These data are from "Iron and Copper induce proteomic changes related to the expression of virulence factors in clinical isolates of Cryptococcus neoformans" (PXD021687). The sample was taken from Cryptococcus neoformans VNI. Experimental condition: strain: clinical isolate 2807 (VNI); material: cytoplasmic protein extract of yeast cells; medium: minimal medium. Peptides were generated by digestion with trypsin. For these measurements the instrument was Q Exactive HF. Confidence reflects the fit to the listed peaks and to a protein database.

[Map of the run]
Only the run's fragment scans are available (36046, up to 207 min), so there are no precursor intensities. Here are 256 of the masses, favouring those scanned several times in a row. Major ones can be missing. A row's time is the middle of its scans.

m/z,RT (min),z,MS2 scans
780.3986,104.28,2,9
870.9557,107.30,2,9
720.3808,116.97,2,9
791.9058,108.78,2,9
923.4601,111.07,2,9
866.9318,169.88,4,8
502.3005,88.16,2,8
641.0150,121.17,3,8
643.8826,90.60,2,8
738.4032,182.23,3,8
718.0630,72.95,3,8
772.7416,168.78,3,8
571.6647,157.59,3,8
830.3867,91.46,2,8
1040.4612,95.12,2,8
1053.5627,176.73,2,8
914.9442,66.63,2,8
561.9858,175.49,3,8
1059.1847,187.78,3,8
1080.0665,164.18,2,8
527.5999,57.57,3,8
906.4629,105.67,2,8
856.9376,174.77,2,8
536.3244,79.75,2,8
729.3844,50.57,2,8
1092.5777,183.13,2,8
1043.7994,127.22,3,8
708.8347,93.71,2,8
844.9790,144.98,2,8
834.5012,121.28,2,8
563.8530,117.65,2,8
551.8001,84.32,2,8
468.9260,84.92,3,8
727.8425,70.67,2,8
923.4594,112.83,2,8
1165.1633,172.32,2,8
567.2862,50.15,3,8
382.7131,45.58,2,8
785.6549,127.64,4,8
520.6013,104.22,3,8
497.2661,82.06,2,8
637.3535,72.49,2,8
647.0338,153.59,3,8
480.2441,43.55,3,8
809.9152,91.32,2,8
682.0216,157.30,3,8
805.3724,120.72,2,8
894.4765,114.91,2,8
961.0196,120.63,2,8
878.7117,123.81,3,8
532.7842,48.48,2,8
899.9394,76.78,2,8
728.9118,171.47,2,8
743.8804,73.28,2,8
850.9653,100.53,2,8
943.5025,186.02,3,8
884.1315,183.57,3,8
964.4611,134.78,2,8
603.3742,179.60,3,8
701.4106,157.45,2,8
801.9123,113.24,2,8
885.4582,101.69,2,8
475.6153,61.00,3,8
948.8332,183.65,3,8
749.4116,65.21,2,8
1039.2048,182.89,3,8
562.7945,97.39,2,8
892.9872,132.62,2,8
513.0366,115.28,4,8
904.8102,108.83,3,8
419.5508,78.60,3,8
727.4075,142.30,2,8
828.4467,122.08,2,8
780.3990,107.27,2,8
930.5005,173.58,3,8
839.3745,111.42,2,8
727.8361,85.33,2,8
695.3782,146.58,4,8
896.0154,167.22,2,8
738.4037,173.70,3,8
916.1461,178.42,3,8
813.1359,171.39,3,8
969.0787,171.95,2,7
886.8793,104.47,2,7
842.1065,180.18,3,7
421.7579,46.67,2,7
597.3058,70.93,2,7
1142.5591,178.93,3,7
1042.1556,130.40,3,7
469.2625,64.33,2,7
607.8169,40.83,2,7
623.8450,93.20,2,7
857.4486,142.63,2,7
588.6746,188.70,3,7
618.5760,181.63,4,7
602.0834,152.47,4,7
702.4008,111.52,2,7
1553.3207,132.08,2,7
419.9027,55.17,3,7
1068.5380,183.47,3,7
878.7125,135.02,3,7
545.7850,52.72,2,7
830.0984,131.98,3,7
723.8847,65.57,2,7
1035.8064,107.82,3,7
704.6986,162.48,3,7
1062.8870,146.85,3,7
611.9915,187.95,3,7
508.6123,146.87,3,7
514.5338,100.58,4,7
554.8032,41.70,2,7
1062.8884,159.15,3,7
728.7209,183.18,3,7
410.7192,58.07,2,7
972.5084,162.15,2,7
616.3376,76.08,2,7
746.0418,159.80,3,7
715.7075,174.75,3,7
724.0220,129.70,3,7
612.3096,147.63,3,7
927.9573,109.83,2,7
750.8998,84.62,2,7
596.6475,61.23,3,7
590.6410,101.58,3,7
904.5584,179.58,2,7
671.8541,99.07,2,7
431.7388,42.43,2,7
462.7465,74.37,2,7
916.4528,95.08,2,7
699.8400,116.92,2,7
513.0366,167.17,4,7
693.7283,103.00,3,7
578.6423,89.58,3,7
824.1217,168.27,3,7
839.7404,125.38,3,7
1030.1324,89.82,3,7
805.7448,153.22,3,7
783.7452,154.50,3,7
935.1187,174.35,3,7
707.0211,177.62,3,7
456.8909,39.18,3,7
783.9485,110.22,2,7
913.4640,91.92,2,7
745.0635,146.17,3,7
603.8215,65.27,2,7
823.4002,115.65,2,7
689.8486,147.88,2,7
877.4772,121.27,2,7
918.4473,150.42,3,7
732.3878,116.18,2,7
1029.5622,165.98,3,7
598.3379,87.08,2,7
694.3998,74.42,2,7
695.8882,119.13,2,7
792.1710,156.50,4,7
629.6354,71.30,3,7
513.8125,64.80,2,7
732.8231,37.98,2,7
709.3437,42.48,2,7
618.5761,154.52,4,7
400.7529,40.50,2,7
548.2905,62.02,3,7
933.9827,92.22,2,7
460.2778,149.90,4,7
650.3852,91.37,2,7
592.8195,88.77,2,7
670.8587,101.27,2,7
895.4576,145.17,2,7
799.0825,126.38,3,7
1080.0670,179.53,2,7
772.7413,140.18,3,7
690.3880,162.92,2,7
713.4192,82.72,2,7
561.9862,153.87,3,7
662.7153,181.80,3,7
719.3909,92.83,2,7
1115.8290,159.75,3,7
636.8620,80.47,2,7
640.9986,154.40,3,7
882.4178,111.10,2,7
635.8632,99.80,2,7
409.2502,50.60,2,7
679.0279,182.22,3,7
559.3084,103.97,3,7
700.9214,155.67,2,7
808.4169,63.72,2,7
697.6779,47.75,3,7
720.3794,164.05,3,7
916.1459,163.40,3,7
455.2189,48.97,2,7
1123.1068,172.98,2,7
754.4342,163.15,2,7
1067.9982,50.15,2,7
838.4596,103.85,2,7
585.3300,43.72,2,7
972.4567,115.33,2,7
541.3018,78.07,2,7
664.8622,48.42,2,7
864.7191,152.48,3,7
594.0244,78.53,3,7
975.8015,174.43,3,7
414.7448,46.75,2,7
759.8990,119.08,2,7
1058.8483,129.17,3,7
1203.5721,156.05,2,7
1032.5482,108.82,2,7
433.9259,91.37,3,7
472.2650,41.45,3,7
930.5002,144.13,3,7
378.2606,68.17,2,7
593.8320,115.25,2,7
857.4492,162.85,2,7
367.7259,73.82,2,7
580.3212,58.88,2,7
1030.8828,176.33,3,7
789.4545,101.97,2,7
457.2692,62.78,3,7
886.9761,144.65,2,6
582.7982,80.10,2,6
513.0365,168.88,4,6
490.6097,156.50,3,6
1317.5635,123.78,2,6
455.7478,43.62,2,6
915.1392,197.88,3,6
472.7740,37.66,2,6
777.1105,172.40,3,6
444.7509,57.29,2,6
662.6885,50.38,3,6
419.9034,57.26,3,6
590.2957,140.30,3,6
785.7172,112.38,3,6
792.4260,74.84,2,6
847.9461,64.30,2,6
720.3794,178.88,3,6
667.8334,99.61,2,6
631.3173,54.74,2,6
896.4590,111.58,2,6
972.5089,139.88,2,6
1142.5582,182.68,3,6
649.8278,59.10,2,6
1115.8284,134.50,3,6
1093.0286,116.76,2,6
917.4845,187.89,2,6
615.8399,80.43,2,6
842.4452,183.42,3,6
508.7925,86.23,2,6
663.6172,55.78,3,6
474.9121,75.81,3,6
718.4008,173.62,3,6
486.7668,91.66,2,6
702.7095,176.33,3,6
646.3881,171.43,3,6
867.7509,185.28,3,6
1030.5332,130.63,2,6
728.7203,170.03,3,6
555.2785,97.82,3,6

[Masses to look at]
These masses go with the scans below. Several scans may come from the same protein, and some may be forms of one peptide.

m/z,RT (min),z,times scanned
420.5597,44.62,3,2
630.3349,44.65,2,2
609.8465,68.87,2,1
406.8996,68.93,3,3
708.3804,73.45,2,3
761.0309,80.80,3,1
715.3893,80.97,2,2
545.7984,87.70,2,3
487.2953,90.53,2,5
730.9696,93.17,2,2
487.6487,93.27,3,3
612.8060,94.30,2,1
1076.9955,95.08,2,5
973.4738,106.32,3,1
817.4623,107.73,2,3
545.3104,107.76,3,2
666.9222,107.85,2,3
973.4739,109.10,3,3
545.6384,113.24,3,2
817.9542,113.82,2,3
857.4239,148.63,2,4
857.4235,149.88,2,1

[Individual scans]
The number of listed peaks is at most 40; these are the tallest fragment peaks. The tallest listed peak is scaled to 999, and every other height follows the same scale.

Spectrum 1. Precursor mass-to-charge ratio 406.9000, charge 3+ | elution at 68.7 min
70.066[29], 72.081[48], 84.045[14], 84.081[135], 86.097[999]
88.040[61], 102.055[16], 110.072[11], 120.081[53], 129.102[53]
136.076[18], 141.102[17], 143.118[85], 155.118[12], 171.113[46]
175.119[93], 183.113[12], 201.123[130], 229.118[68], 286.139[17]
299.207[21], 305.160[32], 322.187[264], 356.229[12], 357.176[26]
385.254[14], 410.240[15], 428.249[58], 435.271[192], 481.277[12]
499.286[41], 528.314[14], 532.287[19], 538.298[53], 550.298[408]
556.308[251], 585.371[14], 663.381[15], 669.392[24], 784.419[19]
Peak identities:
- 175.119: y1
- 322.187: y2
- 435.271: y3
- 550.298: y4
- 663.381: y5
- 299.207: b3
- 428.249: b4
- 499.286: b5
- 556.308: b6
- 669.392: b7
- 784.419: b8
- 305.160: y2-NH3
- 532.287: y4-H2O
- 183.113: b2-NH3
- 141.102: b3-H2O^2
- 410.240: b4-H2O
- 481.277: b5-H2O
- 538.298: b6-H2O
- 528.314: a6
- 143.118: internal AV-CO
- 171.113: internal AV
- 201.123: internal VE-CO
- 229.118: internal VE
- 286.139: internal GLD
- 357.176: internal VEAG
- 72.081: immonium V
- 84.045: immonium E-H2O
- 84.081: immonium K-NH3
- 86.097: immonium L/I
- 88.040: immonium D
- 102.055: immonium E
- 120.081: immonium F
Peptide: KAVEAGLDIFR
Confidence in the match: near certain, 99%
From: Pyruvate carboxylase (CNAG_05907, J9VP17)

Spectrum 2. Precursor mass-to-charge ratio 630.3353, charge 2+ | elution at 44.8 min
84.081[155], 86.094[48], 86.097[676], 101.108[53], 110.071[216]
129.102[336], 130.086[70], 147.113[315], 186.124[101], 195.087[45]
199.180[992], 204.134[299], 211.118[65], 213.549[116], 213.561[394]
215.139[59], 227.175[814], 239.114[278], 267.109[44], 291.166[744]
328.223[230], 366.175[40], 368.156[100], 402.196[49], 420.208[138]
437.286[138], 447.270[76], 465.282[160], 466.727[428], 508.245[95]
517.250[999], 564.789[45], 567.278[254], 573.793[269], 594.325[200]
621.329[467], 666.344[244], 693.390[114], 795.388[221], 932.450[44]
Peak identities:
- 147.113: y1
- 204.134: y2
- 291.166: y3
- 420.208: y4
- 567.278: y5
- 666.344: y6
- 795.388: y7
- 932.450: y8
- 466.727: y8^2
- 517.250: y9^2
- 573.793: y10^2
- 227.175: b2
- 328.223: b3
- 465.282: b4
- 594.325: b5
- 693.390: b6
- 129.102: y1-H2O
- 130.086: y1-NH3
- 186.124: y2-H2O
- 402.196: y4-H2O
- 508.245: y9-H2O^2
- 564.789: y10-H2O^2
- 447.270: b4-H2O
- 199.180: a2
- 437.286: a4
- 621.329: prec-H2O^2
- 211.118: internal TH-CO
- 215.139: internal LT
- 239.114: internal TH
- 267.109: internal HE
- 366.175: internal HEV
- 368.156: internal THE
- 84.081: immonium K-NH3
- 86.097: immonium L/I
- 101.108: immonium K
- 110.071: immonium H
Peptide: LLTHEVFESGK
Confidence in the match: near certain, 99%
From: Pyruvate carboxylase (CNAG_05907, J9VP17)

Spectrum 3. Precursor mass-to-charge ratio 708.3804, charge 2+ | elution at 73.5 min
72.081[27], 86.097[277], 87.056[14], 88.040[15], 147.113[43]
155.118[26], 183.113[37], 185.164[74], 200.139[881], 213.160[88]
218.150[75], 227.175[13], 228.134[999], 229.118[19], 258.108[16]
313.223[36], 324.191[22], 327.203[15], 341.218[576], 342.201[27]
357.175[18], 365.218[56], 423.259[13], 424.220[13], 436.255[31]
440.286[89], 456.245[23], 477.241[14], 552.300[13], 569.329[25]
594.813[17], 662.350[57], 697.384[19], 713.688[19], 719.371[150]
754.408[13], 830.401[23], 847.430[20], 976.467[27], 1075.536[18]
Peak identities:
- 147.113: y1
- 218.150: y2
- 365.218: y3
- 436.255: y4
- 662.350: y6
- 719.371: y7
- 847.430: y8
- 424.220: y8^2
- 976.467: y9
- 1075.536: y10
- 594.813: y11^2
- 228.134: b2
- 341.218: b3
- 440.286: b4
- 569.329: b5
- 697.384: b6
- 754.408: b7
- 830.401: y8-NH3
- 324.191: b3-NH3
- 423.259: b4-NH3
- 552.300: b5-NH3
- 87.056: a1
- 200.139: a2
- 313.223: a3
- 185.164: internal IV-CO
- 213.160: internal IV
- 227.175: internal II
- 229.118: internal VE
- 258.108: internal EQ
- 342.201: internal IVE
- 357.175: internal VEQ
- 72.081: immonium V
- 86.097: immonium L/I
Peptide: NIIVEQGPEAFAK
Confidence in the match: near certain, 99%
From: Pyruvate carboxylase (CNAG_05907, J9VP17)

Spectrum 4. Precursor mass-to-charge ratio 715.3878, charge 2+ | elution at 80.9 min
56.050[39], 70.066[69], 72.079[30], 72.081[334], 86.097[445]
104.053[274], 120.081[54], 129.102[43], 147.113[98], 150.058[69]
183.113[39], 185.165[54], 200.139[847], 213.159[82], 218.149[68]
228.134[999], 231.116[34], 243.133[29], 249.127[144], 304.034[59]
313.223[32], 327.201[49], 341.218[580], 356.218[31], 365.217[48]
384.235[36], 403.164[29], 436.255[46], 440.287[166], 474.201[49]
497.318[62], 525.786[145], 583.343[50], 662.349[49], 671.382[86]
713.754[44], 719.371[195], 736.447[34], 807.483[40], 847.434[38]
Compared with scan 3, the neutral mass is about 14.01 Da heavier. The peaks in common include that scan's b4, y1, y2, y3, y4, y6, y7 and y8. Shifted by that mass: that scan's b5 to 583.343.
Peak identities:
- 147.113: y1
- 218.149: y2
- 365.217: y3
- 436.255: y4
- 662.349: y6
- 719.371: y7
- 847.434: y8
- 228.134: b2
- 341.218: b3
- 440.287: b4
- 583.343: b5
- 129.102: y1-H2O
- 200.139: a2
- 313.223: a3
- 185.165: internal IV-CO
- 213.159: internal IV
- 243.133: internal VE[Methyl]
- 356.218: internal IVE[Methyl]
- 70.066: immonium P
- 72.081: immonium V
- 86.097: immonium L/I
- 120.081: immonium F
Peptide: NIIVE[Methyl]QGPEAFAK
Confidence in the match: very likely, 90%
From: Pyruvate carboxylase (CNAG_05907, J9VP17)

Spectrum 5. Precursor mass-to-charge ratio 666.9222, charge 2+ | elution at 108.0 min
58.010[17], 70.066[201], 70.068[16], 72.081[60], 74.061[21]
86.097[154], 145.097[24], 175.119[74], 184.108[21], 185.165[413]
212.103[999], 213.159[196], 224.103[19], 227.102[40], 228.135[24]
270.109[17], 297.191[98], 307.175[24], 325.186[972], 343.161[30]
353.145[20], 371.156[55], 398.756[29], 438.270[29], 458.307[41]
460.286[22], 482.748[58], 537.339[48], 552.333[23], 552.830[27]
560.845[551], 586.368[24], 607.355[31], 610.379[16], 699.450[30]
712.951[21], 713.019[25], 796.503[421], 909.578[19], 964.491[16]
Peak identities:
- 175.119: y1
- 458.307: y4
- 586.368: y5
- 699.450: y6
- 796.503: y7
- 398.756: y7^2
- 909.578: y8
- 560.845: y10^2
- 610.379: y11^2
- 213.159: b2
- 537.339: b5
- 552.333: y10-NH3^2
- 185.165: a2
- 184.108: internal PN-CO
- 212.103: internal PN
- 228.135: internal NI
- 325.186: internal PNI
- 438.270: internal NIPL
- 70.066: immonium P
- 72.081: immonium V
- 86.097: immonium L/I
- 552.830: y10-NH3^2 M+1
Peptide: LVPNIPLQALVR
Confidence in the match: near certain, 99%
From: Pyruvate carboxylase (CNAG_05907, J9VP17)

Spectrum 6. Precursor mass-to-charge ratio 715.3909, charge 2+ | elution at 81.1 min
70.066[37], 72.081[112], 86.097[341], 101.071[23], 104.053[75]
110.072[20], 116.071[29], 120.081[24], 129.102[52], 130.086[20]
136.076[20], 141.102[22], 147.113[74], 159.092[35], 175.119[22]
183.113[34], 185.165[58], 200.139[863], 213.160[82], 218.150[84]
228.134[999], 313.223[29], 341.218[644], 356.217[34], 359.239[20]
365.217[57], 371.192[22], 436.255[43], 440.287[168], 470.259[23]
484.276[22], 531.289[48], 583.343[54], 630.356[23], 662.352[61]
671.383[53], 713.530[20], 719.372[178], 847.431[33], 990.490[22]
The same precursor as scan 4 and at about the same time. Shared peaks include that scan's b5, y1, y2, y3, y4, y6, y7 and y8.
Peak identities:
- 147.113: y1
- 218.150: y2
- 365.217: y3
- 436.255: y4
- 662.352: y6
- 719.372: y7
- 847.431: y8
- 990.490: y9
- 228.134: b2
- 341.218: b3
- 440.287: b4
- 583.343: b5
- 129.102: y1-H2O
- 130.086: y1-NH3
- 200.139: a2
- 313.223: a3
- 185.165: internal IV-CO
- 213.160: internal IV
- 356.217: internal IVE[Methyl]
- 371.192: internal VE[Methyl]Q
- 484.276: internal IVE[Methyl]Q
- 70.066: immonium P
- 72.081: immonium V
- 86.097: immonium L/I
- 101.071: immonium Q
- 120.081: immonium F
Peptide: NIIVE[Methyl]QGPEAFAK
Confidence in the match: very likely, 90%
From: Pyruvate carboxylase (CNAG_05907, J9VP17)

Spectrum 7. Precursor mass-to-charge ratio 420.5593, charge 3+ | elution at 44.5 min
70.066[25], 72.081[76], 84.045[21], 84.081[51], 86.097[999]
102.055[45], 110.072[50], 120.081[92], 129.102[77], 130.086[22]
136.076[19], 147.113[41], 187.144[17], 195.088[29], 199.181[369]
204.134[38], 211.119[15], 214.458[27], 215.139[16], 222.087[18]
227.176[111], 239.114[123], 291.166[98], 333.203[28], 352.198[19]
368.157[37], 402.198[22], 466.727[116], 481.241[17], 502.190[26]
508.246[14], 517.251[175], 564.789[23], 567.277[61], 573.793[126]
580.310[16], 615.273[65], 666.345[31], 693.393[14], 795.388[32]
The same neutral mass as scan 2, at another charge and at about the same time. The peaks in common include scan 2's y2, y3, y5, y6, y7, y8^2, y9^2 and y10^2.
Peak identities:
- 147.113: y1
- 204.134: y2
- 291.166: y3
- 567.277: y5
- 666.345: y6
- 795.388: y7
- 466.727: y8^2
- 517.251: y9^2
- 573.793: y10^2
- 227.176: b2
- 693.393: b6
- 129.102: y1-H2O
- 130.086: y1-NH3
- 402.198: y4-H2O
- 508.246: y9-H2O^2
- 564.789: y10-H2O^2
- 199.181: a2
- 187.144: internal LT-CO
- 211.119: internal TH-CO
- 215.139: internal LT
- 239.114: internal TH
- 352.198: internal LTH
- 368.157: internal THE
- 481.241: internal LTHE
- 72.081: immonium V
- 84.045: immonium E-H2O
- 84.081: immonium K-NH3
- 86.097: immonium L/I
- 102.055: immonium E
- 110.072: immonium H
- 120.081: immonium F
Peptide: LLTHEVFESGK
Confidence in the match: near certain, 99%
From: Pyruvate carboxylase (CNAG_05907, J9VP17)

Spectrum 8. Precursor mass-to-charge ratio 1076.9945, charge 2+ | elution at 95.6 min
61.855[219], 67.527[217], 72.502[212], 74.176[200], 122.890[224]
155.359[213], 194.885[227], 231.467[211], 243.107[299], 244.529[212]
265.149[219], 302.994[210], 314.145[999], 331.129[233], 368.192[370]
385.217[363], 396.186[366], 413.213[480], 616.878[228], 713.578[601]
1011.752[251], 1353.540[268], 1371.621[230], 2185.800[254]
Peak identities:
- 243.107: b3
- 314.145: b4
- 413.213: b5
- 396.186: b5-NH3
- 385.217: a5
Peptide: GANAVGYTSYPDNAIYDFSK
Confidence in the match: toss-up, 60%
From: Pyruvate carboxylase (CNAG_05907, J9VP17), if the peptide is right

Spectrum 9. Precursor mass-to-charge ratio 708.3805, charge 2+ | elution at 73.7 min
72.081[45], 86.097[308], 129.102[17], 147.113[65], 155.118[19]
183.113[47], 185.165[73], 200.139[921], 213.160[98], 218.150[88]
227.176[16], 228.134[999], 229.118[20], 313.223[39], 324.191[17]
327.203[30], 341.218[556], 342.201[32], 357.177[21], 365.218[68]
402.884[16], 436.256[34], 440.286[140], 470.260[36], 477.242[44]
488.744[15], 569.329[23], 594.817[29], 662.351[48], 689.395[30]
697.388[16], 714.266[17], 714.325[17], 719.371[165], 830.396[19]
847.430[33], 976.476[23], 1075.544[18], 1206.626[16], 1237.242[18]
The same precursor as scan 3 and at about the same time. Recurring here: scan 3's y3, y4, y6, y7, y8, y9, y10 and y11^2.
Peak identities:
- 147.113: y1
- 218.150: y2
- 365.218: y3
- 436.256: y4
- 662.351: y6
- 719.371: y7
- 847.430: y8
- 976.476: y9
- 488.744: y9^2
- 1075.544: y10
- 594.817: y11^2
- 228.134: b2
- 341.218: b3
- 440.286: b4
- 569.329: b5
- 697.388: b6
- 129.102: y1-H2O
- 324.191: b3-NH3
- 200.139: a2
- 313.223: a3
- 185.165: internal IV-CO
- 213.160: internal IV
- 227.176: internal II
- 229.118: internal VE
- 342.201: internal IVE
- 357.177: internal VEQ
- 470.260: internal IVEQ
- 72.081: immonium V
- 86.097: immonium L/I
Peptide: NIIVEQGPEAFAK
Confidence in the match: near certain, 99%
From: Pyruvate carboxylase (CNAG_05907, J9VP17)

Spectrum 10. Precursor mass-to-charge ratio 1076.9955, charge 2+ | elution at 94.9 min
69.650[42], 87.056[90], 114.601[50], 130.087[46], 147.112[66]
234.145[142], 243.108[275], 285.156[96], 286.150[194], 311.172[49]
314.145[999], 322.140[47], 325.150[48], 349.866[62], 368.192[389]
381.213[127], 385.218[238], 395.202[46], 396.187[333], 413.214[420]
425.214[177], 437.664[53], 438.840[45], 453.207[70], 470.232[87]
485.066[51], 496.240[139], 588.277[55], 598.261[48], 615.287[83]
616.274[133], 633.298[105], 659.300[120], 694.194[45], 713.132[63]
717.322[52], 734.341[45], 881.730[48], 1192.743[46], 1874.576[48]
Peak identities:
- 147.112: y1
- 234.145: y2
- 381.213: y3
- 496.240: y4
- 659.300: y5
- 243.108: b3
- 314.145: b4
- 413.214: b5
- 470.232: b6
- 633.298: b7
- 734.341: b8
- 130.087: y1-NH3
- 395.202: b5-H2O
- 396.187: b5-NH3
- 453.207: b6-NH3
- 615.287: b7-H2O
- 616.274: b7-NH3
- 717.322: b8-NH3
- 286.150: a4
- 385.218: a5
- 285.156: internal NAV
- 322.140: internal GYT
- 87.056: immonium N
Peptide: GANAVGYTSYPDNAIYDFSK
Confidence in the match: near certain, 99%
From: Pyruvate carboxylase (CNAG_05907, J9VP17)

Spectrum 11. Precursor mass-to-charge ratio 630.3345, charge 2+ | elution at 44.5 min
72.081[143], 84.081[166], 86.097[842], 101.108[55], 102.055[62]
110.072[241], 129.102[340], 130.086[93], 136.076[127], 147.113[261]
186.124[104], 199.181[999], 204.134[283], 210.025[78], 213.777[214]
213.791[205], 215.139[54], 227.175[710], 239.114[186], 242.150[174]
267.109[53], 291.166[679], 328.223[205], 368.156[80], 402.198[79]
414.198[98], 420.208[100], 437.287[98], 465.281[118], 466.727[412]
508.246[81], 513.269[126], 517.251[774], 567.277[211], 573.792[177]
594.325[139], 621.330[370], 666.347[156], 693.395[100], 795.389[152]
The same precursor as scan 2 and at about the same time. The peaks in common include scan 2's y3, y4, y5, y6, y7, y8^2, y9^2 and y10^2.
Peak identities:
- 147.113: y1
- 204.134: y2
- 291.166: y3
- 420.208: y4
- 567.277: y5
- 666.347: y6
- 795.389: y7
- 466.727: y8^2
- 517.251: y9^2
- 573.792: y10^2
- 227.175: b2
- 328.223: b3
- 465.281: b4
- 594.325: b5
- 693.395: b6
- 129.102: y1-H2O
- 130.086: y1-NH3
- 186.124: y2-H2O
- 402.198: y4-H2O
- 508.246: y9-H2O^2
- 199.181: a2
- 437.287: a4
- 621.330: prec-H2O^2
- 215.139: internal LT
- 239.114: internal TH
- 267.109: internal HE
- 368.156: internal THE
- 72.081: immonium V
- 84.081: immonium K-NH3
- 86.097: immonium L/I
- 101.108: immonium K
- 102.055: immonium E
- 110.072: immonium H
Peptide: LLTHEVFESGK
Confidence in the match: near certain, 99%
From: Pyruvate carboxylase (CNAG_05907, J9VP17)

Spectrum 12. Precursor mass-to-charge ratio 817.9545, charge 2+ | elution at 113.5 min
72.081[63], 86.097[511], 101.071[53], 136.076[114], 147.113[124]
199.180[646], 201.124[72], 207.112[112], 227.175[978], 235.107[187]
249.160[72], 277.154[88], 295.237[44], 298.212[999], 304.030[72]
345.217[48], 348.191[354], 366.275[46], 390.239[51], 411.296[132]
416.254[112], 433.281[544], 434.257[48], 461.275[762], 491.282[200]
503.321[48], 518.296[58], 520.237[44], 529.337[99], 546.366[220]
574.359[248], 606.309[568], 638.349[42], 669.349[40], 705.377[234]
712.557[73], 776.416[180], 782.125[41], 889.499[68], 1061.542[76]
Peak identities:
- 147.113: y1
- 434.257: y4
- 491.282: y5
- 606.309: y6
- 705.377: y7
- 776.416: y8
- 889.499: y9
- 1061.542: y11
- 669.349: y13^2
- 227.175: b2
- 298.212: b3
- 461.275: b4
- 574.359: b5
- 416.254: y4-H2O
- 199.180: a2
- 433.281: a4
- 546.366: a5
- 201.124: internal SI
- 207.112: internal AY-CO
- 235.107: internal AY
- 249.160: internal YL-CO
- 277.154: internal YL
- 348.191: internal LAY
- 72.081: immonium V
- 86.097: immonium L/I
- 136.076: immonium Y
Peptide: LLAYLGDLAVN[Deamidated]GSSIK
Confidence in the match: near certain, 99%
From: Pyruvate carboxylase (CNAG_05907, J9VP17)

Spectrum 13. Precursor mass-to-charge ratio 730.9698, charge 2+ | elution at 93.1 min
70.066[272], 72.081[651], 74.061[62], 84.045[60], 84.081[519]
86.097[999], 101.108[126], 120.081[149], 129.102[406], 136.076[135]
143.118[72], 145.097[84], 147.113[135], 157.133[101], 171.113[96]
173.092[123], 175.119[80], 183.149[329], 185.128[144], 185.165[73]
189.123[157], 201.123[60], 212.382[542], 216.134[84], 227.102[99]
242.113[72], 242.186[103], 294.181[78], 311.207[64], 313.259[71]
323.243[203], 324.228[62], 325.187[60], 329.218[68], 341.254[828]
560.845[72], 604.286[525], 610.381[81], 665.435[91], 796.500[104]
Against scan 5, the neutral mass is about 128.10 Da heavier. Shared peaks include that scan's y1, y7, y10^2 and y11^2. Moved by the same mass: that scan's b2 to 341.254 (b3 here), b5 to 665.435 (b6 here).
Peak identities:
- 175.119: y1
- 796.500: y7
- 560.845: y10^2
- 610.381: y11^2
- 242.186: b2
- 341.254: b3
- 665.435: b6
- 323.243: b3-H2O
- 324.228: b3-NH3
- 101.108: a1
- 313.259: a3
- 157.133: internal AL-CO
- 185.128: internal AL
- 325.187: internal PNI
- 70.066: immonium P
- 72.081: immonium V
- 84.045: immonium Q-NH3
- 84.081: immonium K-NH3
- 86.097: immonium L/I
Peptide: KLVPNIPLQALVR
Confidence in the match: very likely, 90%
From: Pyruvate carboxylase (CNAG_05907, J9VP17)

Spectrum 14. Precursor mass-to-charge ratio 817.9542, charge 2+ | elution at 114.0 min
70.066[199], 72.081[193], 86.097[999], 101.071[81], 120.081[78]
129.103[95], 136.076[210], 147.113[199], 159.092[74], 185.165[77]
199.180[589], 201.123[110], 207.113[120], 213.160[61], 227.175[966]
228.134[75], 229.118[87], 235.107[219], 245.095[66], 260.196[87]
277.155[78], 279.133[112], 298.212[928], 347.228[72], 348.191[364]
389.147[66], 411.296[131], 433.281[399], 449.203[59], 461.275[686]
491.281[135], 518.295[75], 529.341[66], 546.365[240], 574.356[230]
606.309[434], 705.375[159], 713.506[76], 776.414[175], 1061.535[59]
Same precursor as scan 12. The peaks in common include that scan's b3, b4, b5, y1, y5, y6, y7 and y8.
Peak identities:
- 147.113: y1
- 260.196: y2
- 347.228: y3
- 491.281: y5
- 606.309: y6
- 705.375: y7
- 776.414: y8
- 227.175: b2
- 298.212: b3
- 461.275: b4
- 574.356: b5
- 129.103: y1-H2O
- 199.180: a2
- 433.281: a4
- 546.365: a5
- 201.123: internal SI
- 207.113: internal AY-CO
- 229.118: internal DL
- 235.107: internal AY
- 277.155: internal YL
- 348.191: internal LAY
- 449.203: internal YLGD
- 72.081: immonium V
- 86.097: immonium L/I
- 136.076: immonium Y
Peptide: LLAYLGDLAVN[Deamidated]GSSIK
Confidence in the match: near certain, 99%
From: Pyruvate carboxylase (CNAG_05907, J9VP17)

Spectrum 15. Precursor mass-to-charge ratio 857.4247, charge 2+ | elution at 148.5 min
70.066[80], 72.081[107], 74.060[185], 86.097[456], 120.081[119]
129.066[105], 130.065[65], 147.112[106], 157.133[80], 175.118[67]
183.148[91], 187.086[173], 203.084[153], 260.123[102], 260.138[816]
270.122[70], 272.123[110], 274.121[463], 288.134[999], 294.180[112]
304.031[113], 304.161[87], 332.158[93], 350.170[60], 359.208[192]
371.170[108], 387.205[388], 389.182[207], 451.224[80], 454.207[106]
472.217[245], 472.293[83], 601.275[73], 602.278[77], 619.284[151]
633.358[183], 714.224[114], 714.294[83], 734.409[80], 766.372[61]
Peak identities:
- 147.112: y1
- 294.180: y2
- 633.358: y5
- 734.409: y6
- 288.134: b2
- 389.182: b3
- 270.122: b2-H2O
- 371.170: b3-H2O
- 472.217: b4-H2O
- 619.284: b5-H2O
- 74.060: a1
- 260.138: a2
- 332.158: internal TTF-H2O
- 350.170: internal TTF
- 70.066: immonium P
- 86.097: immonium L/I
- 120.081: immonium F
Peptide: TWTTFIDDTPELFK
Confidence in the match: very likely, 90%
From: Pyruvate carboxylase (CNAG_05907, J9VP17)

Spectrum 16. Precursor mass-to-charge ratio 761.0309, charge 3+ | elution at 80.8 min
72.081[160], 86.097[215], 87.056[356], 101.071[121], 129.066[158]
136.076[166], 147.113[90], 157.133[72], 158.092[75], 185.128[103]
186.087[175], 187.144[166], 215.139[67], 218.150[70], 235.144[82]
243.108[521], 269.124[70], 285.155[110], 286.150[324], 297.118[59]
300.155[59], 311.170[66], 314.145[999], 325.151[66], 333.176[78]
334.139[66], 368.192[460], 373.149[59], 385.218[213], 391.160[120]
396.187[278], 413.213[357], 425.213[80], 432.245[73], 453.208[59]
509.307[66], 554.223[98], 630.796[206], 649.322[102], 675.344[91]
Compared with scan 10, the neutral mass is about 128.09 Da heavier. Shared peaks include scan 10's b3, b4, b5 and y1. Shifted by that mass: scan 10's y3 to 509.307 (y4 here).
Peak identities:
- 147.113: y1
- 509.307: y4
- 649.322: y11^2
- 129.066: b2
- 243.108: b3
- 314.145: b4
- 413.213: b5
- 297.118: b4-NH3
- 396.187: b5-NH3
- 453.208: b6-NH3
- 101.071: a2
- 286.150: a4
- 385.218: a5
- 157.133: internal AI-CO
- 158.092: internal AN-CO
- 185.128: internal AI
- 186.087: internal AN
- 285.155: internal NAV
- 72.081: immonium V
- 86.097: immonium L/I
- 87.056: immonium N
- 136.076: immonium Y
Peptide: GANAVGYTSYPDNAIYDFSKK
Confidence in the match: very likely, 90%
From: Pyruvate carboxylase (CNAG_05907, J9VP17)

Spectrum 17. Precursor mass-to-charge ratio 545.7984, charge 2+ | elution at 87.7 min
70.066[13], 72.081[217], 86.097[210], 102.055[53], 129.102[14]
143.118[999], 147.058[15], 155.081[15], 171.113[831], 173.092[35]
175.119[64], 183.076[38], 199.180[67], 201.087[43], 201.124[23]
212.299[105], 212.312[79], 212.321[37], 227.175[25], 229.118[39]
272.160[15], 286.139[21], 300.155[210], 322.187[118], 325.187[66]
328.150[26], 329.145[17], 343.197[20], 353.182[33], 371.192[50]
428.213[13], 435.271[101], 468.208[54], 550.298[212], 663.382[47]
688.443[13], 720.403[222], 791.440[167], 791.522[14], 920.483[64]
Compared with scan 1, the neutral mass is about 128.10 Da lighter. The peaks in common include that scan's y1, y2, y3, y4 and y5. Shifted by that mass: scan 1's b3 to 171.113 (b2 here), b4 to 300.155 (b3 here), b5 to 371.192 (b4 here), b6 to 428.213 (b5 here).
Peak identities:
- 175.119: y1
- 322.187: y2
- 435.271: y3
- 550.298: y4
- 663.382: y5
- 720.403: y6
- 791.440: y7
- 920.483: y8
- 171.113: b2
- 300.155: b3
- 371.192: b4
- 428.213: b5
- 353.182: b4-H2O
- 143.118: a2
- 272.160: a3
- 343.197: a4
- 173.092: internal EA-CO
- 183.076: internal EA-H2O
- 201.087: internal EA
- 201.124: internal VE-CO
- 229.118: internal VE
- 286.139: internal GLD
- 72.081: immonium V
- 86.097: immonium L/I
- 102.055: immonium E
Peptide: AVEAGLDIFR
Confidence in the match: near certain, 99%
From: Pyruvate carboxylase (CNAG_05907, J9VP17)

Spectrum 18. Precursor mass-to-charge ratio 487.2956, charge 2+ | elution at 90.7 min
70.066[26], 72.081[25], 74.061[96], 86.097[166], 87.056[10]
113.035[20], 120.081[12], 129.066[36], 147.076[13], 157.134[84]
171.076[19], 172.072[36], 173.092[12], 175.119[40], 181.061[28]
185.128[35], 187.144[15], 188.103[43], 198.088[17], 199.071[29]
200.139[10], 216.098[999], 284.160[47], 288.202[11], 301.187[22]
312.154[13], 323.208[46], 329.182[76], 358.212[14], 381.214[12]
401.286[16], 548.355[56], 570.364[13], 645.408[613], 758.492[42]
Peak identities:
- 175.119: y1
- 288.202: y2
- 401.286: y3
- 548.355: y4
- 645.408: y5
- 323.208: y5^2
- 758.492: y6
- 216.098: b2
- 329.182: b3
- 198.088: b2-H2O
- 199.071: b2-NH3
- 312.154: b3-NH3
- 74.061: a1
- 188.103: a2
- 301.187: a3
- 358.212: internal IPF
- 70.066: immonium P
- 86.097: immonium L/I
- 87.056: immonium N
- 120.081: immonium F
Peptide: TNIPFLIR
Confidence in the match: near certain, 99%
From: Pyruvate carboxylase (CNAG_05907, J9VP17)

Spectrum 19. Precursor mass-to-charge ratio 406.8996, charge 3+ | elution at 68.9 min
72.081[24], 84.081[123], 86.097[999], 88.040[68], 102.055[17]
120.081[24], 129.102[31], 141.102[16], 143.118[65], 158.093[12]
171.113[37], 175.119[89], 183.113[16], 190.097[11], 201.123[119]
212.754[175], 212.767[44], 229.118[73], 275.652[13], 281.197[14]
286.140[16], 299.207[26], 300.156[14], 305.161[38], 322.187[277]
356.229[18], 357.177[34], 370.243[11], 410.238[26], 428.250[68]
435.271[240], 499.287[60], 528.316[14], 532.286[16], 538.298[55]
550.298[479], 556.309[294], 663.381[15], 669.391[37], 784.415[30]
Same precursor as scan 1 and at about the same time. Recurring here: scan 1's b6, b7, b8, y1, y2, y3, y4 and y5.
Peak identities:
- 175.119: y1
- 322.187: y2
- 435.271: y3
- 550.298: y4
- 275.652: y4^2
- 663.381: y5
- 299.207: b3
- 428.250: b4
- 499.287: b5
- 556.309: b6
- 669.391: b7
- 784.415: b8
- 158.093: y1-NH3
- 305.161: y2-NH3
- 532.286: y4-H2O
- 183.113: b2-NH3
- 281.197: b3-H2O
- 141.102: b3-H2O^2
- 410.238: b4-H2O
- 538.298: b6-H2O
- 528.316: a6
- 143.118: internal AV-CO
- 171.113: internal AV
- 201.123: internal VE-CO
- 229.118: internal VE
- 286.140: internal GLD
- 300.156: internal AVE
- 357.177: internal VEAG
- 72.081: immonium V
- 84.081: immonium K-NH3
- 86.097: immonium L/I
- 88.040: immonium D
- 102.055: immonium E
- 120.081: immonium F
Peptide: KAVEAGLDIFR
Confidence in the match: near certain, 99%
From: Pyruvate carboxylase (CNAG_05907, J9VP17)

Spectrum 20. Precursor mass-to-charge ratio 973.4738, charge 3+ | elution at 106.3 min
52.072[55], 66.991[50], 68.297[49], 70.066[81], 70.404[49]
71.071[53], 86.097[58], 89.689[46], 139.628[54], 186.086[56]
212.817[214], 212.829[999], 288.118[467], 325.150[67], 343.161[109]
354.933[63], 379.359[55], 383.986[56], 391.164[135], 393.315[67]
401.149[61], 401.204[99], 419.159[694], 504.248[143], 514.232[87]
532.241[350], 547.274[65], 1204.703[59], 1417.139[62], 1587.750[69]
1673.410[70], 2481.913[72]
Peak identities:
- 288.118: b3
- 419.159: b4
- 532.241: b5
- 1587.750: y14-NH3
- 401.149: b4-H2O
- 514.232: b5-H2O
- 391.164: a4
- 504.248: a5
- 186.086: internal NA
- 70.066: immonium P
- 86.097: immonium L/I
Peptide: TDAMIPTIVDAEGNAVDTSKPC[Carbamidomethyl]LTGWR
Confidence in the match: toss-up, 60%
From: Pyruvate carboxylase (CNAG_05907, J9VP17), if the peptide is right

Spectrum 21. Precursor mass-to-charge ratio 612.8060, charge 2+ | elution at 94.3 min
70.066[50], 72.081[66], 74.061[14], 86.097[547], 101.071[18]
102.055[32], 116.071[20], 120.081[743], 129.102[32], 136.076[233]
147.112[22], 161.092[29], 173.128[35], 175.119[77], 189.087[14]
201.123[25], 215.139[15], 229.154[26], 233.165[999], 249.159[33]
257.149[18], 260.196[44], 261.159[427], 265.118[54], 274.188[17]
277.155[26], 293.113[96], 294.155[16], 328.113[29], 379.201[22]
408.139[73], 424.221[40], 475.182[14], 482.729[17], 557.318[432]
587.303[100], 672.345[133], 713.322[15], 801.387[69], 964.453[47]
Peak identities:
- 175.119: y1
- 274.188: y2
- 557.318: y4
- 672.345: y5
- 801.387: y6
- 964.453: y7
- 482.729: y7^2
- 261.159: b2
- 424.221: b3
- 233.165: a2
- 249.159: internal LY-CO
- 265.118: internal YE-CO
- 277.155: internal LY
- 293.113: internal YE
- 408.139: internal YED
- 70.066: immonium P
- 72.081: immonium V
- 86.097: immonium L/I
- 102.055: immonium E
- 120.081: immonium F
- 136.076: immonium Y
Peptide: FLYEDPWVR
Confidence in the match: near certain, 99%
From: Pyruvate carboxylase (CNAG_05907, J9VP17)

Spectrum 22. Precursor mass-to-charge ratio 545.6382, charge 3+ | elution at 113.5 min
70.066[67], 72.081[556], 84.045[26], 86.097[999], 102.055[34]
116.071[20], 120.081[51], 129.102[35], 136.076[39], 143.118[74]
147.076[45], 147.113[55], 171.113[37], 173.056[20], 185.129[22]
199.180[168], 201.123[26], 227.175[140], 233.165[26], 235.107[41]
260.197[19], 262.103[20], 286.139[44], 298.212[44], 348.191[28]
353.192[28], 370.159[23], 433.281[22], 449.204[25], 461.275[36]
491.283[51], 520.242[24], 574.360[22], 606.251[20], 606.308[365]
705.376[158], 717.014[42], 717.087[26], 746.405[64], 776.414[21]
The same neutral mass as scan 14, in a different charge state. Recurring here: that scan's b4, b5, y1, y2, y5, y6, y7 and y8.
Peak identities:
- 147.113: y1
- 260.197: y2
- 491.283: y5
- 606.308: y6
- 705.376: y7
- 353.192: y7^2
- 776.414: y8
- 227.175: b2
- 298.212: b3
- 461.275: b4
- 574.360: b5
- 746.405: b7
- 129.102: y1-H2O
- 199.180: a2
- 433.281: a4
- 143.118: internal LG-CO
- 171.113: internal LG
- 173.056: internal GD
- 185.129: internal LA
- 201.123: internal SI
- 235.107: internal AY
- 286.139: internal LGD
- 348.191: internal LAY
- 449.204: internal YLGD
- 72.081: immonium V
- 86.097: immonium L/I
- 136.076: immonium Y
Peptide: LLAYLGDLAVN[Deamidated]GSSIK
Confidence in the match: near certain, 99%
From: Pyruvate carboxylase (CNAG_05907, J9VP17)

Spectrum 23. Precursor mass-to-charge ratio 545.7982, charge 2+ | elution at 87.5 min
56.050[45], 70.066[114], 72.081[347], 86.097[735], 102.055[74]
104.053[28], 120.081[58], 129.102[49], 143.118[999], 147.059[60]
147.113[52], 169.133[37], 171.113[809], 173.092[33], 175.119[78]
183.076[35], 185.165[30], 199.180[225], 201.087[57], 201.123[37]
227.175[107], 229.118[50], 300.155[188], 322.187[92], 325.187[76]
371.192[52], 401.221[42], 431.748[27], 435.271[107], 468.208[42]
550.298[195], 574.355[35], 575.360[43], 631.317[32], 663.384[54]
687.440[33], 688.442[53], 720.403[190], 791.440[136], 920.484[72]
The same precursor as scan 17 and at about the same time. The peaks in common include that scan's y1, y2, y3, y4, y5, y6, y7 and y8.
Peak identities:
- 175.119: y1
- 322.187: y2
- 435.271: y3
- 550.298: y4
- 663.384: y5
- 720.403: y6
- 791.440: y7
- 920.484: y8
- 171.113: b2
- 300.155: b3
- 371.192: b4
- 143.118: a2
- 173.092: internal EA-CO
- 183.076: internal EA-H2O
- 201.087: internal EA
- 201.123: internal VE-CO
- 229.118: internal VE
- 72.081: immonium V
- 86.097: immonium L/I
- 102.055: immonium E
- 120.081: immonium F
Peptide: AVEAGLDIFR
Confidence in the match: near certain, 99%
From: Pyruvate carboxylase (CNAG_05907, J9VP17)

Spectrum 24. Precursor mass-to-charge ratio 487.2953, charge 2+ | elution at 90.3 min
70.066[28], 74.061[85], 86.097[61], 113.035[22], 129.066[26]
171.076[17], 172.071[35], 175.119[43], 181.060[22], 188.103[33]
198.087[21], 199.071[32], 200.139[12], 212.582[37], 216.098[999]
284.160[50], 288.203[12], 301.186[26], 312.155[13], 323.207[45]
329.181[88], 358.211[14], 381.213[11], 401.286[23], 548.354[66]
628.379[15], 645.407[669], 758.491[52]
The same precursor as scan 18 and at about the same time. The peaks in common include scan 18's b3, y1, y2, y3, y4, y5, y5^2 and y6.
Peak identities:
- 175.119: y1
- 288.203: y2
- 401.286: y3
- 548.354: y4
- 645.407: y5
- 323.207: y5^2
- 758.491: y6
- 216.098: b2
- 329.181: b3
- 628.379: y5-NH3
- 198.087: b2-H2O
- 199.071: b2-NH3
- 312.155: b3-NH3
- 74.061: a1
- 188.103: a2
- 301.186: a3
- 358.211: internal IPF
- 70.066: immonium P
- 86.097: immonium L/I
Peptide: TNIPFLIR
Confidence in the match: near certain, 99%
From: Pyruvate carboxylase (CNAG_05907, J9VP17)

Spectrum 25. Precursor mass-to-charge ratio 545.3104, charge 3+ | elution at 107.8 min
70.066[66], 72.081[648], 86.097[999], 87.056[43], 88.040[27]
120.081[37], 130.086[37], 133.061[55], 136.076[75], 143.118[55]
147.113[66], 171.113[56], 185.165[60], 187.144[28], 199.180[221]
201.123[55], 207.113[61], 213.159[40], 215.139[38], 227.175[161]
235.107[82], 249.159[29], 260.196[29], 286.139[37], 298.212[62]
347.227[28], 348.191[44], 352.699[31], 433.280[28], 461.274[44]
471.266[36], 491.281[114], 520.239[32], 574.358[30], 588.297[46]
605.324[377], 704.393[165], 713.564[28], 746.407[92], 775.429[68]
Compared with scan 22, this peptide measures about 0.98 Da lighter. Recurring here: that scan's b2, b3, b4, b5, b7, y1, y2 and y5. Shifted by that mass, divided by the ion's charge: scan 22's y6 to 605.324, y7 to 704.393, y7^2 to 352.699, y8 to 775.429.
Peak identities:
- 147.113: y1
- 260.196: y2
- 347.227: y3
- 491.281: y5
- 605.324: y6
- 704.393: y7
- 352.699: y7^2
- 775.429: y8
- 227.175: b2
- 298.212: b3
- 461.274: b4
- 574.358: b5
- 746.407: b7
- 130.086: y1-NH3
- 588.297: y6-NH3
- 199.180: a2
- 433.280: a4
- 143.118: internal LG-CO
- 171.113: internal LG
- 201.123: internal SI
- 207.113: internal AY-CO
- 235.107: internal AY
- 286.139: internal LGD
- 348.191: internal LAY
- 72.081: immonium V
- 86.097: immonium L/I
- 87.056: immonium N
- 88.040: immonium D
- 136.076: immonium Y
Peptide: LLAYLGDLAVNGSSIK
Confidence in the match: near certain, 99%
From: Pyruvate carboxylase (CNAG_05907, J9VP17)

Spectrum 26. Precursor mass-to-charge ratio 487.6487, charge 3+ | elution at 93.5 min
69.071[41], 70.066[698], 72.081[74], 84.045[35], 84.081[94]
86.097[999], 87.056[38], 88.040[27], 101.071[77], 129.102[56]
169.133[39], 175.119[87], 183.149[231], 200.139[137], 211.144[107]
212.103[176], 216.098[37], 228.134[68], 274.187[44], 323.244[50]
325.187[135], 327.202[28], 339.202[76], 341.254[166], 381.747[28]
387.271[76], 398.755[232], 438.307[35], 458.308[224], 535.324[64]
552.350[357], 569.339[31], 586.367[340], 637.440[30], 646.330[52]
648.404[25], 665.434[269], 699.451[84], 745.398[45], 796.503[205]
The same neutral mass as scan 13, at another charge and at about the same time. Shared peaks include that scan's b3, b6, y1 and y7.
Peak identities:
- 175.119: y1
- 274.187: y2
- 387.271: y3
- 458.308: y4
- 586.367: y5
- 699.451: y6
- 796.503: y7
- 398.755: y7^2
- 341.254: b3
- 438.307: b4
- 552.350: b5
- 665.434: b6
- 381.747: b7^2
- 569.339: y5-NH3
- 323.244: b3-H2O
- 211.144: b4-NH3^2
- 535.324: b5-NH3
- 648.404: b6-NH3
- 637.440: a6
- 200.139: internal NI-CO
- 212.103: internal PN
- 228.134: internal NI
- 325.187: internal PNI
- 339.202: internal PLQ
- 70.066: immonium P
- 72.081: immonium V
- 84.045: immonium Q-NH3
- 84.081: immonium K-NH3
- 86.097: immonium L/I
- 87.056: immonium N
- 101.071: immonium Q
Peptide: KLVPNIPLQALVR
Confidence in the match: near certain, 99%
From: Pyruvate carboxylase (CNAG_05907, J9VP17)

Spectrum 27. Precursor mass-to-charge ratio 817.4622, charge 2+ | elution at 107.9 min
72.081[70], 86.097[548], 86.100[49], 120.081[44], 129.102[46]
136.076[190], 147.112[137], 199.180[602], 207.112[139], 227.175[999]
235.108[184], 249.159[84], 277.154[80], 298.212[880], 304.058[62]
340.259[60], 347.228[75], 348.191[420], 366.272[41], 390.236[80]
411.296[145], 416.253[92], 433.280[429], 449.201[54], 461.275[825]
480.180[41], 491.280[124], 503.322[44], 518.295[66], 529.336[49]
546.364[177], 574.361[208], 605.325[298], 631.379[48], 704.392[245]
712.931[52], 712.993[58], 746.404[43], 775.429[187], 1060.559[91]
Same neutral mass as scan 25, in a different charge state and at about the same time. Recurring here: that scan's b5, b7, y1, y3, y5, y6, y7 and y8.
Peak identities:
- 147.112: y1
- 347.228: y3
- 491.280: y5
- 605.325: y6
- 704.392: y7
- 775.429: y8
- 1060.559: y11
- 227.175: b2
- 298.212: b3
- 461.275: b4
- 574.361: b5
- 631.379: b6
- 746.404: b7
- 129.102: y1-H2O
- 416.253: y4-H2O
- 199.180: a2
- 433.280: a4
- 546.364: a5
- 207.112: internal AY-CO
- 235.108: internal AY
- 249.159: internal YL-CO
- 277.154: internal YL
- 348.191: internal LAY
- 449.201: internal YLGD
- 72.081: immonium V
- 86.097: immonium L/I
- 136.076: immonium Y
Peptide: LLAYLGDLAVNGSSIK
Confidence in the match: near certain, 99%
From: Pyruvate carboxylase (CNAG_05907, J9VP17)

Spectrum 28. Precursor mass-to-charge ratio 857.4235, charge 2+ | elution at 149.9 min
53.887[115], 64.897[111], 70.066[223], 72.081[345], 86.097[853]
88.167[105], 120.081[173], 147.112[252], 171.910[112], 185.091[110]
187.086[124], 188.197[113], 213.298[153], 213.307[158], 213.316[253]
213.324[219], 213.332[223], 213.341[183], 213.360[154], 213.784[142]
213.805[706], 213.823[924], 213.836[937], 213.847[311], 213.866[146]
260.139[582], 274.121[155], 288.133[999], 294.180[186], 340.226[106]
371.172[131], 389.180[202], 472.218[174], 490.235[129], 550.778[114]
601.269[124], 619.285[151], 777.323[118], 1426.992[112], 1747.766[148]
The same precursor as scan 15. Shared peaks include that scan's b2, b3, y1 and y2.
Peak identities:
- 147.112: y1
- 294.180: y2
- 288.133: b2
- 389.180: b3
- 371.172: b3-H2O
- 472.218: b4-H2O
- 619.285: b5-H2O
- 260.139: a2
- 70.066: immonium P
- 86.097: immonium L/I
- 120.081: immonium F
Peptide: TWTTFIDDTPELFK
Confidence in the match: very likely, 90%
From: Pyruvate carboxylase (CNAG_05907, J9VP17)

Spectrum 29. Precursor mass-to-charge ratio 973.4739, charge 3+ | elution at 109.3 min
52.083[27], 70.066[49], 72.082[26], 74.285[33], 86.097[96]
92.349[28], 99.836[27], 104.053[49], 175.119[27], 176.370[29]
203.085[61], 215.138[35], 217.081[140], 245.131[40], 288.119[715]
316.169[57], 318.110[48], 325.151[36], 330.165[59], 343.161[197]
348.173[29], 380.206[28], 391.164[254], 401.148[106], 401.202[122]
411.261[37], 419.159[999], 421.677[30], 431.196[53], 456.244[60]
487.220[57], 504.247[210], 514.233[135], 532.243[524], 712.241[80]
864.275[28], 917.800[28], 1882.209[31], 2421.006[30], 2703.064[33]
Peak identities:
- 175.119: y1
- 217.081: b2
- 288.119: b3
- 419.159: b4
- 532.243: b5
- 401.148: b4-H2O
- 514.233: b5-H2O
- 391.164: a4
- 504.247: a5
- 203.085: internal AM
- 215.138: internal TI
- 245.131: internal MI
- 316.169: internal AMI
- 318.110: internal DAM
- 411.261: internal PTIV
- 431.196: internal DAMI
- 70.066: immonium P
- 72.082: immonium V
- 86.097: immonium L/I
- 104.053: immonium M
Peptide: TDAMIPTIVDAEGNAVDTSKPC[Carbamidomethyl]LTGWR
Confidence in the match: toss-up, 60%
From: Pyruvate carboxylase (CNAG_05907, J9VP17), if the peptide is right

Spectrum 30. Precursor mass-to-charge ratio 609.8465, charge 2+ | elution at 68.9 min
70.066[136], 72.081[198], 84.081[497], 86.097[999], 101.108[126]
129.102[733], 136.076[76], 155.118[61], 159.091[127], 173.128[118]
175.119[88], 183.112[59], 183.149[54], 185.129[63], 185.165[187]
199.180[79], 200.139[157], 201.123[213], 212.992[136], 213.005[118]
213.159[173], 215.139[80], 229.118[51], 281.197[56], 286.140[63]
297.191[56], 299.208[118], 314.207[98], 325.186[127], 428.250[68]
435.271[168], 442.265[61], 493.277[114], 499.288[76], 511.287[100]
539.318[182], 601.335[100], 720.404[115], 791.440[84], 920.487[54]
Same neutral mass as scan 1, at another charge and at about the same time. Shared peaks include that scan's b3, b4, b5, y1 and y3.
Peak identities:
- 175.119: y1
- 435.271: y3
- 720.404: y6
- 791.440: y7
- 920.487: y8
- 200.139: b2
- 299.208: b3
- 428.250: b4
- 499.288: b5
- 183.112: b2-NH3
- 281.197: b3-H2O
- 101.108: a1
- 601.335: prec-NH3^2
- 286.140: internal GLD
- 72.081: immonium V
- 84.081: immonium K-NH3
- 86.097: immonium L/I
Peptide: KAVEAGLDIFR
Confidence in the match: near certain, 99%
From: Pyruvate carboxylase (CNAG_05907, J9VP17)

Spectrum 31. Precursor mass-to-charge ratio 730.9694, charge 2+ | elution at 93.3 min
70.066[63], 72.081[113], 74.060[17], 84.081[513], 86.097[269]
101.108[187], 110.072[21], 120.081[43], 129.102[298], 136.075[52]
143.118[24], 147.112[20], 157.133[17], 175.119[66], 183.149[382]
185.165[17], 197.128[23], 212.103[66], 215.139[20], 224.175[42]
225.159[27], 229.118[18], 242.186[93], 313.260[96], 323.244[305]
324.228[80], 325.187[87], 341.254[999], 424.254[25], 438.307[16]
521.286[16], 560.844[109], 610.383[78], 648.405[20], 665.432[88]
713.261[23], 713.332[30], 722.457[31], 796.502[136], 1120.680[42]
The same neutral mass as scan 26, at another charge and at about the same time. Shared peaks include scan 26's b3, b4, b6, y1 and y7.
Peak identities:
- 175.119: y1
- 796.502: y7
- 1120.680: y10
- 560.844: y10^2
- 610.383: y11^2
- 242.186: b2
- 341.254: b3
- 438.307: b4
- 665.432: b6
- 224.175: b2-H2O
- 225.159: b2-NH3
- 323.244: b3-H2O
- 324.228: b3-NH3
- 648.405: b6-NH3
- 101.108: a1
- 313.260: a3
- 722.457: prec-NH3^2
- 197.128: internal VP
- 212.103: internal PN
- 325.187: internal PNI
- 424.254: internal LVPN
- 70.066: immonium P
- 72.081: immonium V
- 84.081: immonium K-NH3
- 86.097: immonium L/I
Peptide: KLVPNIPLQALVR
Confidence in the match: very likely, 90%
From: Pyruvate carboxylase (CNAG_05907, J9VP17)

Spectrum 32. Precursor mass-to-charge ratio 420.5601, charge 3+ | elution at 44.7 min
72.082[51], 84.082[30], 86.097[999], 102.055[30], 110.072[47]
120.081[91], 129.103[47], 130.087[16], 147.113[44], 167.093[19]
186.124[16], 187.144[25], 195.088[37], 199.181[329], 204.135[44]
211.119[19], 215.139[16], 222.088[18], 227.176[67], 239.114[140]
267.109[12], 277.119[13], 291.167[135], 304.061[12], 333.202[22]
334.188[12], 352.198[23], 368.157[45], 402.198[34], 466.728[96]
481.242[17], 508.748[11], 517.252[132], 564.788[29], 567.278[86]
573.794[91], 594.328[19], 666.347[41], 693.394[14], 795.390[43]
Same precursor as scan 7 and at about the same time. Shared peaks include that scan's y2, y3, y5, y6, y7, y8^2, y9^2 and y10^2.
Peak identities:
- 147.113: y1
- 204.135: y2
- 291.167: y3
- 567.278: y5
- 666.347: y6
- 795.390: y7
- 466.728: y8^2
- 517.252: y9^2
- 573.794: y10^2
- 227.176: b2
- 594.328: b5
- 693.394: b6
- 129.103: y1-H2O
- 130.087: y1-NH3
- 186.124: y2-H2O
- 402.198: y4-H2O
- 564.788: y10-H2O^2
- 199.181: a2
- 187.144: internal LT-CO
- 211.119: internal TH-CO
- 215.139: internal LT
- 239.114: internal TH
- 267.109: internal HE
- 277.119: internal FE
- 334.188: internal LTH-H2O
- 352.198: internal LTH
- 368.157: internal THE
- 481.242: internal LTHE
- 72.082: immonium V
- 84.082: immonium K-NH3
- 86.097: immonium L/I
- 102.055: immonium E
- 110.072: immonium H
- 120.081: immonium F
Peptide: LLTHEVFESGK
Confidence in the match: near certain, 99%
From: Pyruvate carboxylase (CNAG_05907, J9VP17)

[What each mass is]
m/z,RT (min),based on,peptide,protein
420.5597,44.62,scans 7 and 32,LLTHEVFESGK,Pyruvate carboxylase (J9VP17)
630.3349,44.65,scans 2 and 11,LLTHEVFESGK,Pyruvate carboxylase (J9VP17)
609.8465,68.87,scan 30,KAVEAGLDIFR,Pyruvate carboxylase (J9VP17)
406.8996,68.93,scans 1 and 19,KAVEAGLDIFR,Pyruvate carboxylase (J9VP17)
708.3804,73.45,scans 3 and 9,NIIVEQGPEAFAK,Pyruvate carboxylase (J9VP17)
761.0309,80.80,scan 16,GANAVGYTSYPDNAIYDFSKK,Pyruvate carboxylase (J9VP17)
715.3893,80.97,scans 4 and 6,NIIVE[Methyl]QGPEAFAK,Pyruvate carboxylase (J9VP17)
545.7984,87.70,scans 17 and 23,AVEAGLDIFR,Pyruvate carboxylase (J9VP17)
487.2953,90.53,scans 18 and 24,TNIPFLIR,Pyruvate carboxylase (J9VP17)
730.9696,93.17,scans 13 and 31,KLVPNIPLQALVR,Pyruvate carboxylase (J9VP17)
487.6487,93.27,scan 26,KLVPNIPLQALVR,Pyruvate carboxylase (J9VP17)
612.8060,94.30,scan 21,FLYEDPWVR,Pyruvate carboxylase (J9VP17)
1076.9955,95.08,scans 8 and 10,GANAVGYTSYPDNAIYDFSK,Pyruvate carboxylase (J9VP17)
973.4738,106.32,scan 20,TDAMIPTIVDAEGNAVDTSKPC[Carbamidomethyl]LTGWR (uncertain),"Pyruvate carboxylase (J9VP17), if the peptide is right"
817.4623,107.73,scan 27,LLAYLGDLAVNGSSIK,Pyruvate carboxylase (J9VP17)
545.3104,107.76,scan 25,LLAYLGDLAVNGSSIK,Pyruvate carboxylase (J9VP17)
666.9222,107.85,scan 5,LVPNIPLQALVR,Pyruvate carboxylase (J9VP17)
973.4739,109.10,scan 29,TDAMIPTIVDAEGNAVDTSKPC[Carbamidomethyl]LTGWR (uncertain),"Pyruvate carboxylase (J9VP17), if the peptide is right"
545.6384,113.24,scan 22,LLAYLGDLAVN[Deamidated]GSSIK,Pyruvate carboxylase (J9VP17)
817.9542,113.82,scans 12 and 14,LLAYLGDLAVN[Deamidated]GSSIK,Pyruvate carboxylase (J9VP17)
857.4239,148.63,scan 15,TWTTFIDDTPELFK,Pyruvate carboxylase (J9VP17)
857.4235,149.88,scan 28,TWTTFIDDTPELFK,Pyruvate carboxylase (J9VP17)

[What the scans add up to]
- Scans 1, 2, 3, 4, 5, 6, 7, 9, 10, 11, 12, 13, 14, 15, 16, 17, 18, 19, 21, 22, 23, 24, 25, 26, 27, 28, 30, 31 and 32: 12 peptides of Pyruvate carboxylase (CNAG_05907, J9VP17). These scans cover residues 474-506, 517-532, 569-581, 644-652 and 658-701 of its 1203 residues. Scans 8, 20 and 29 may belong here too.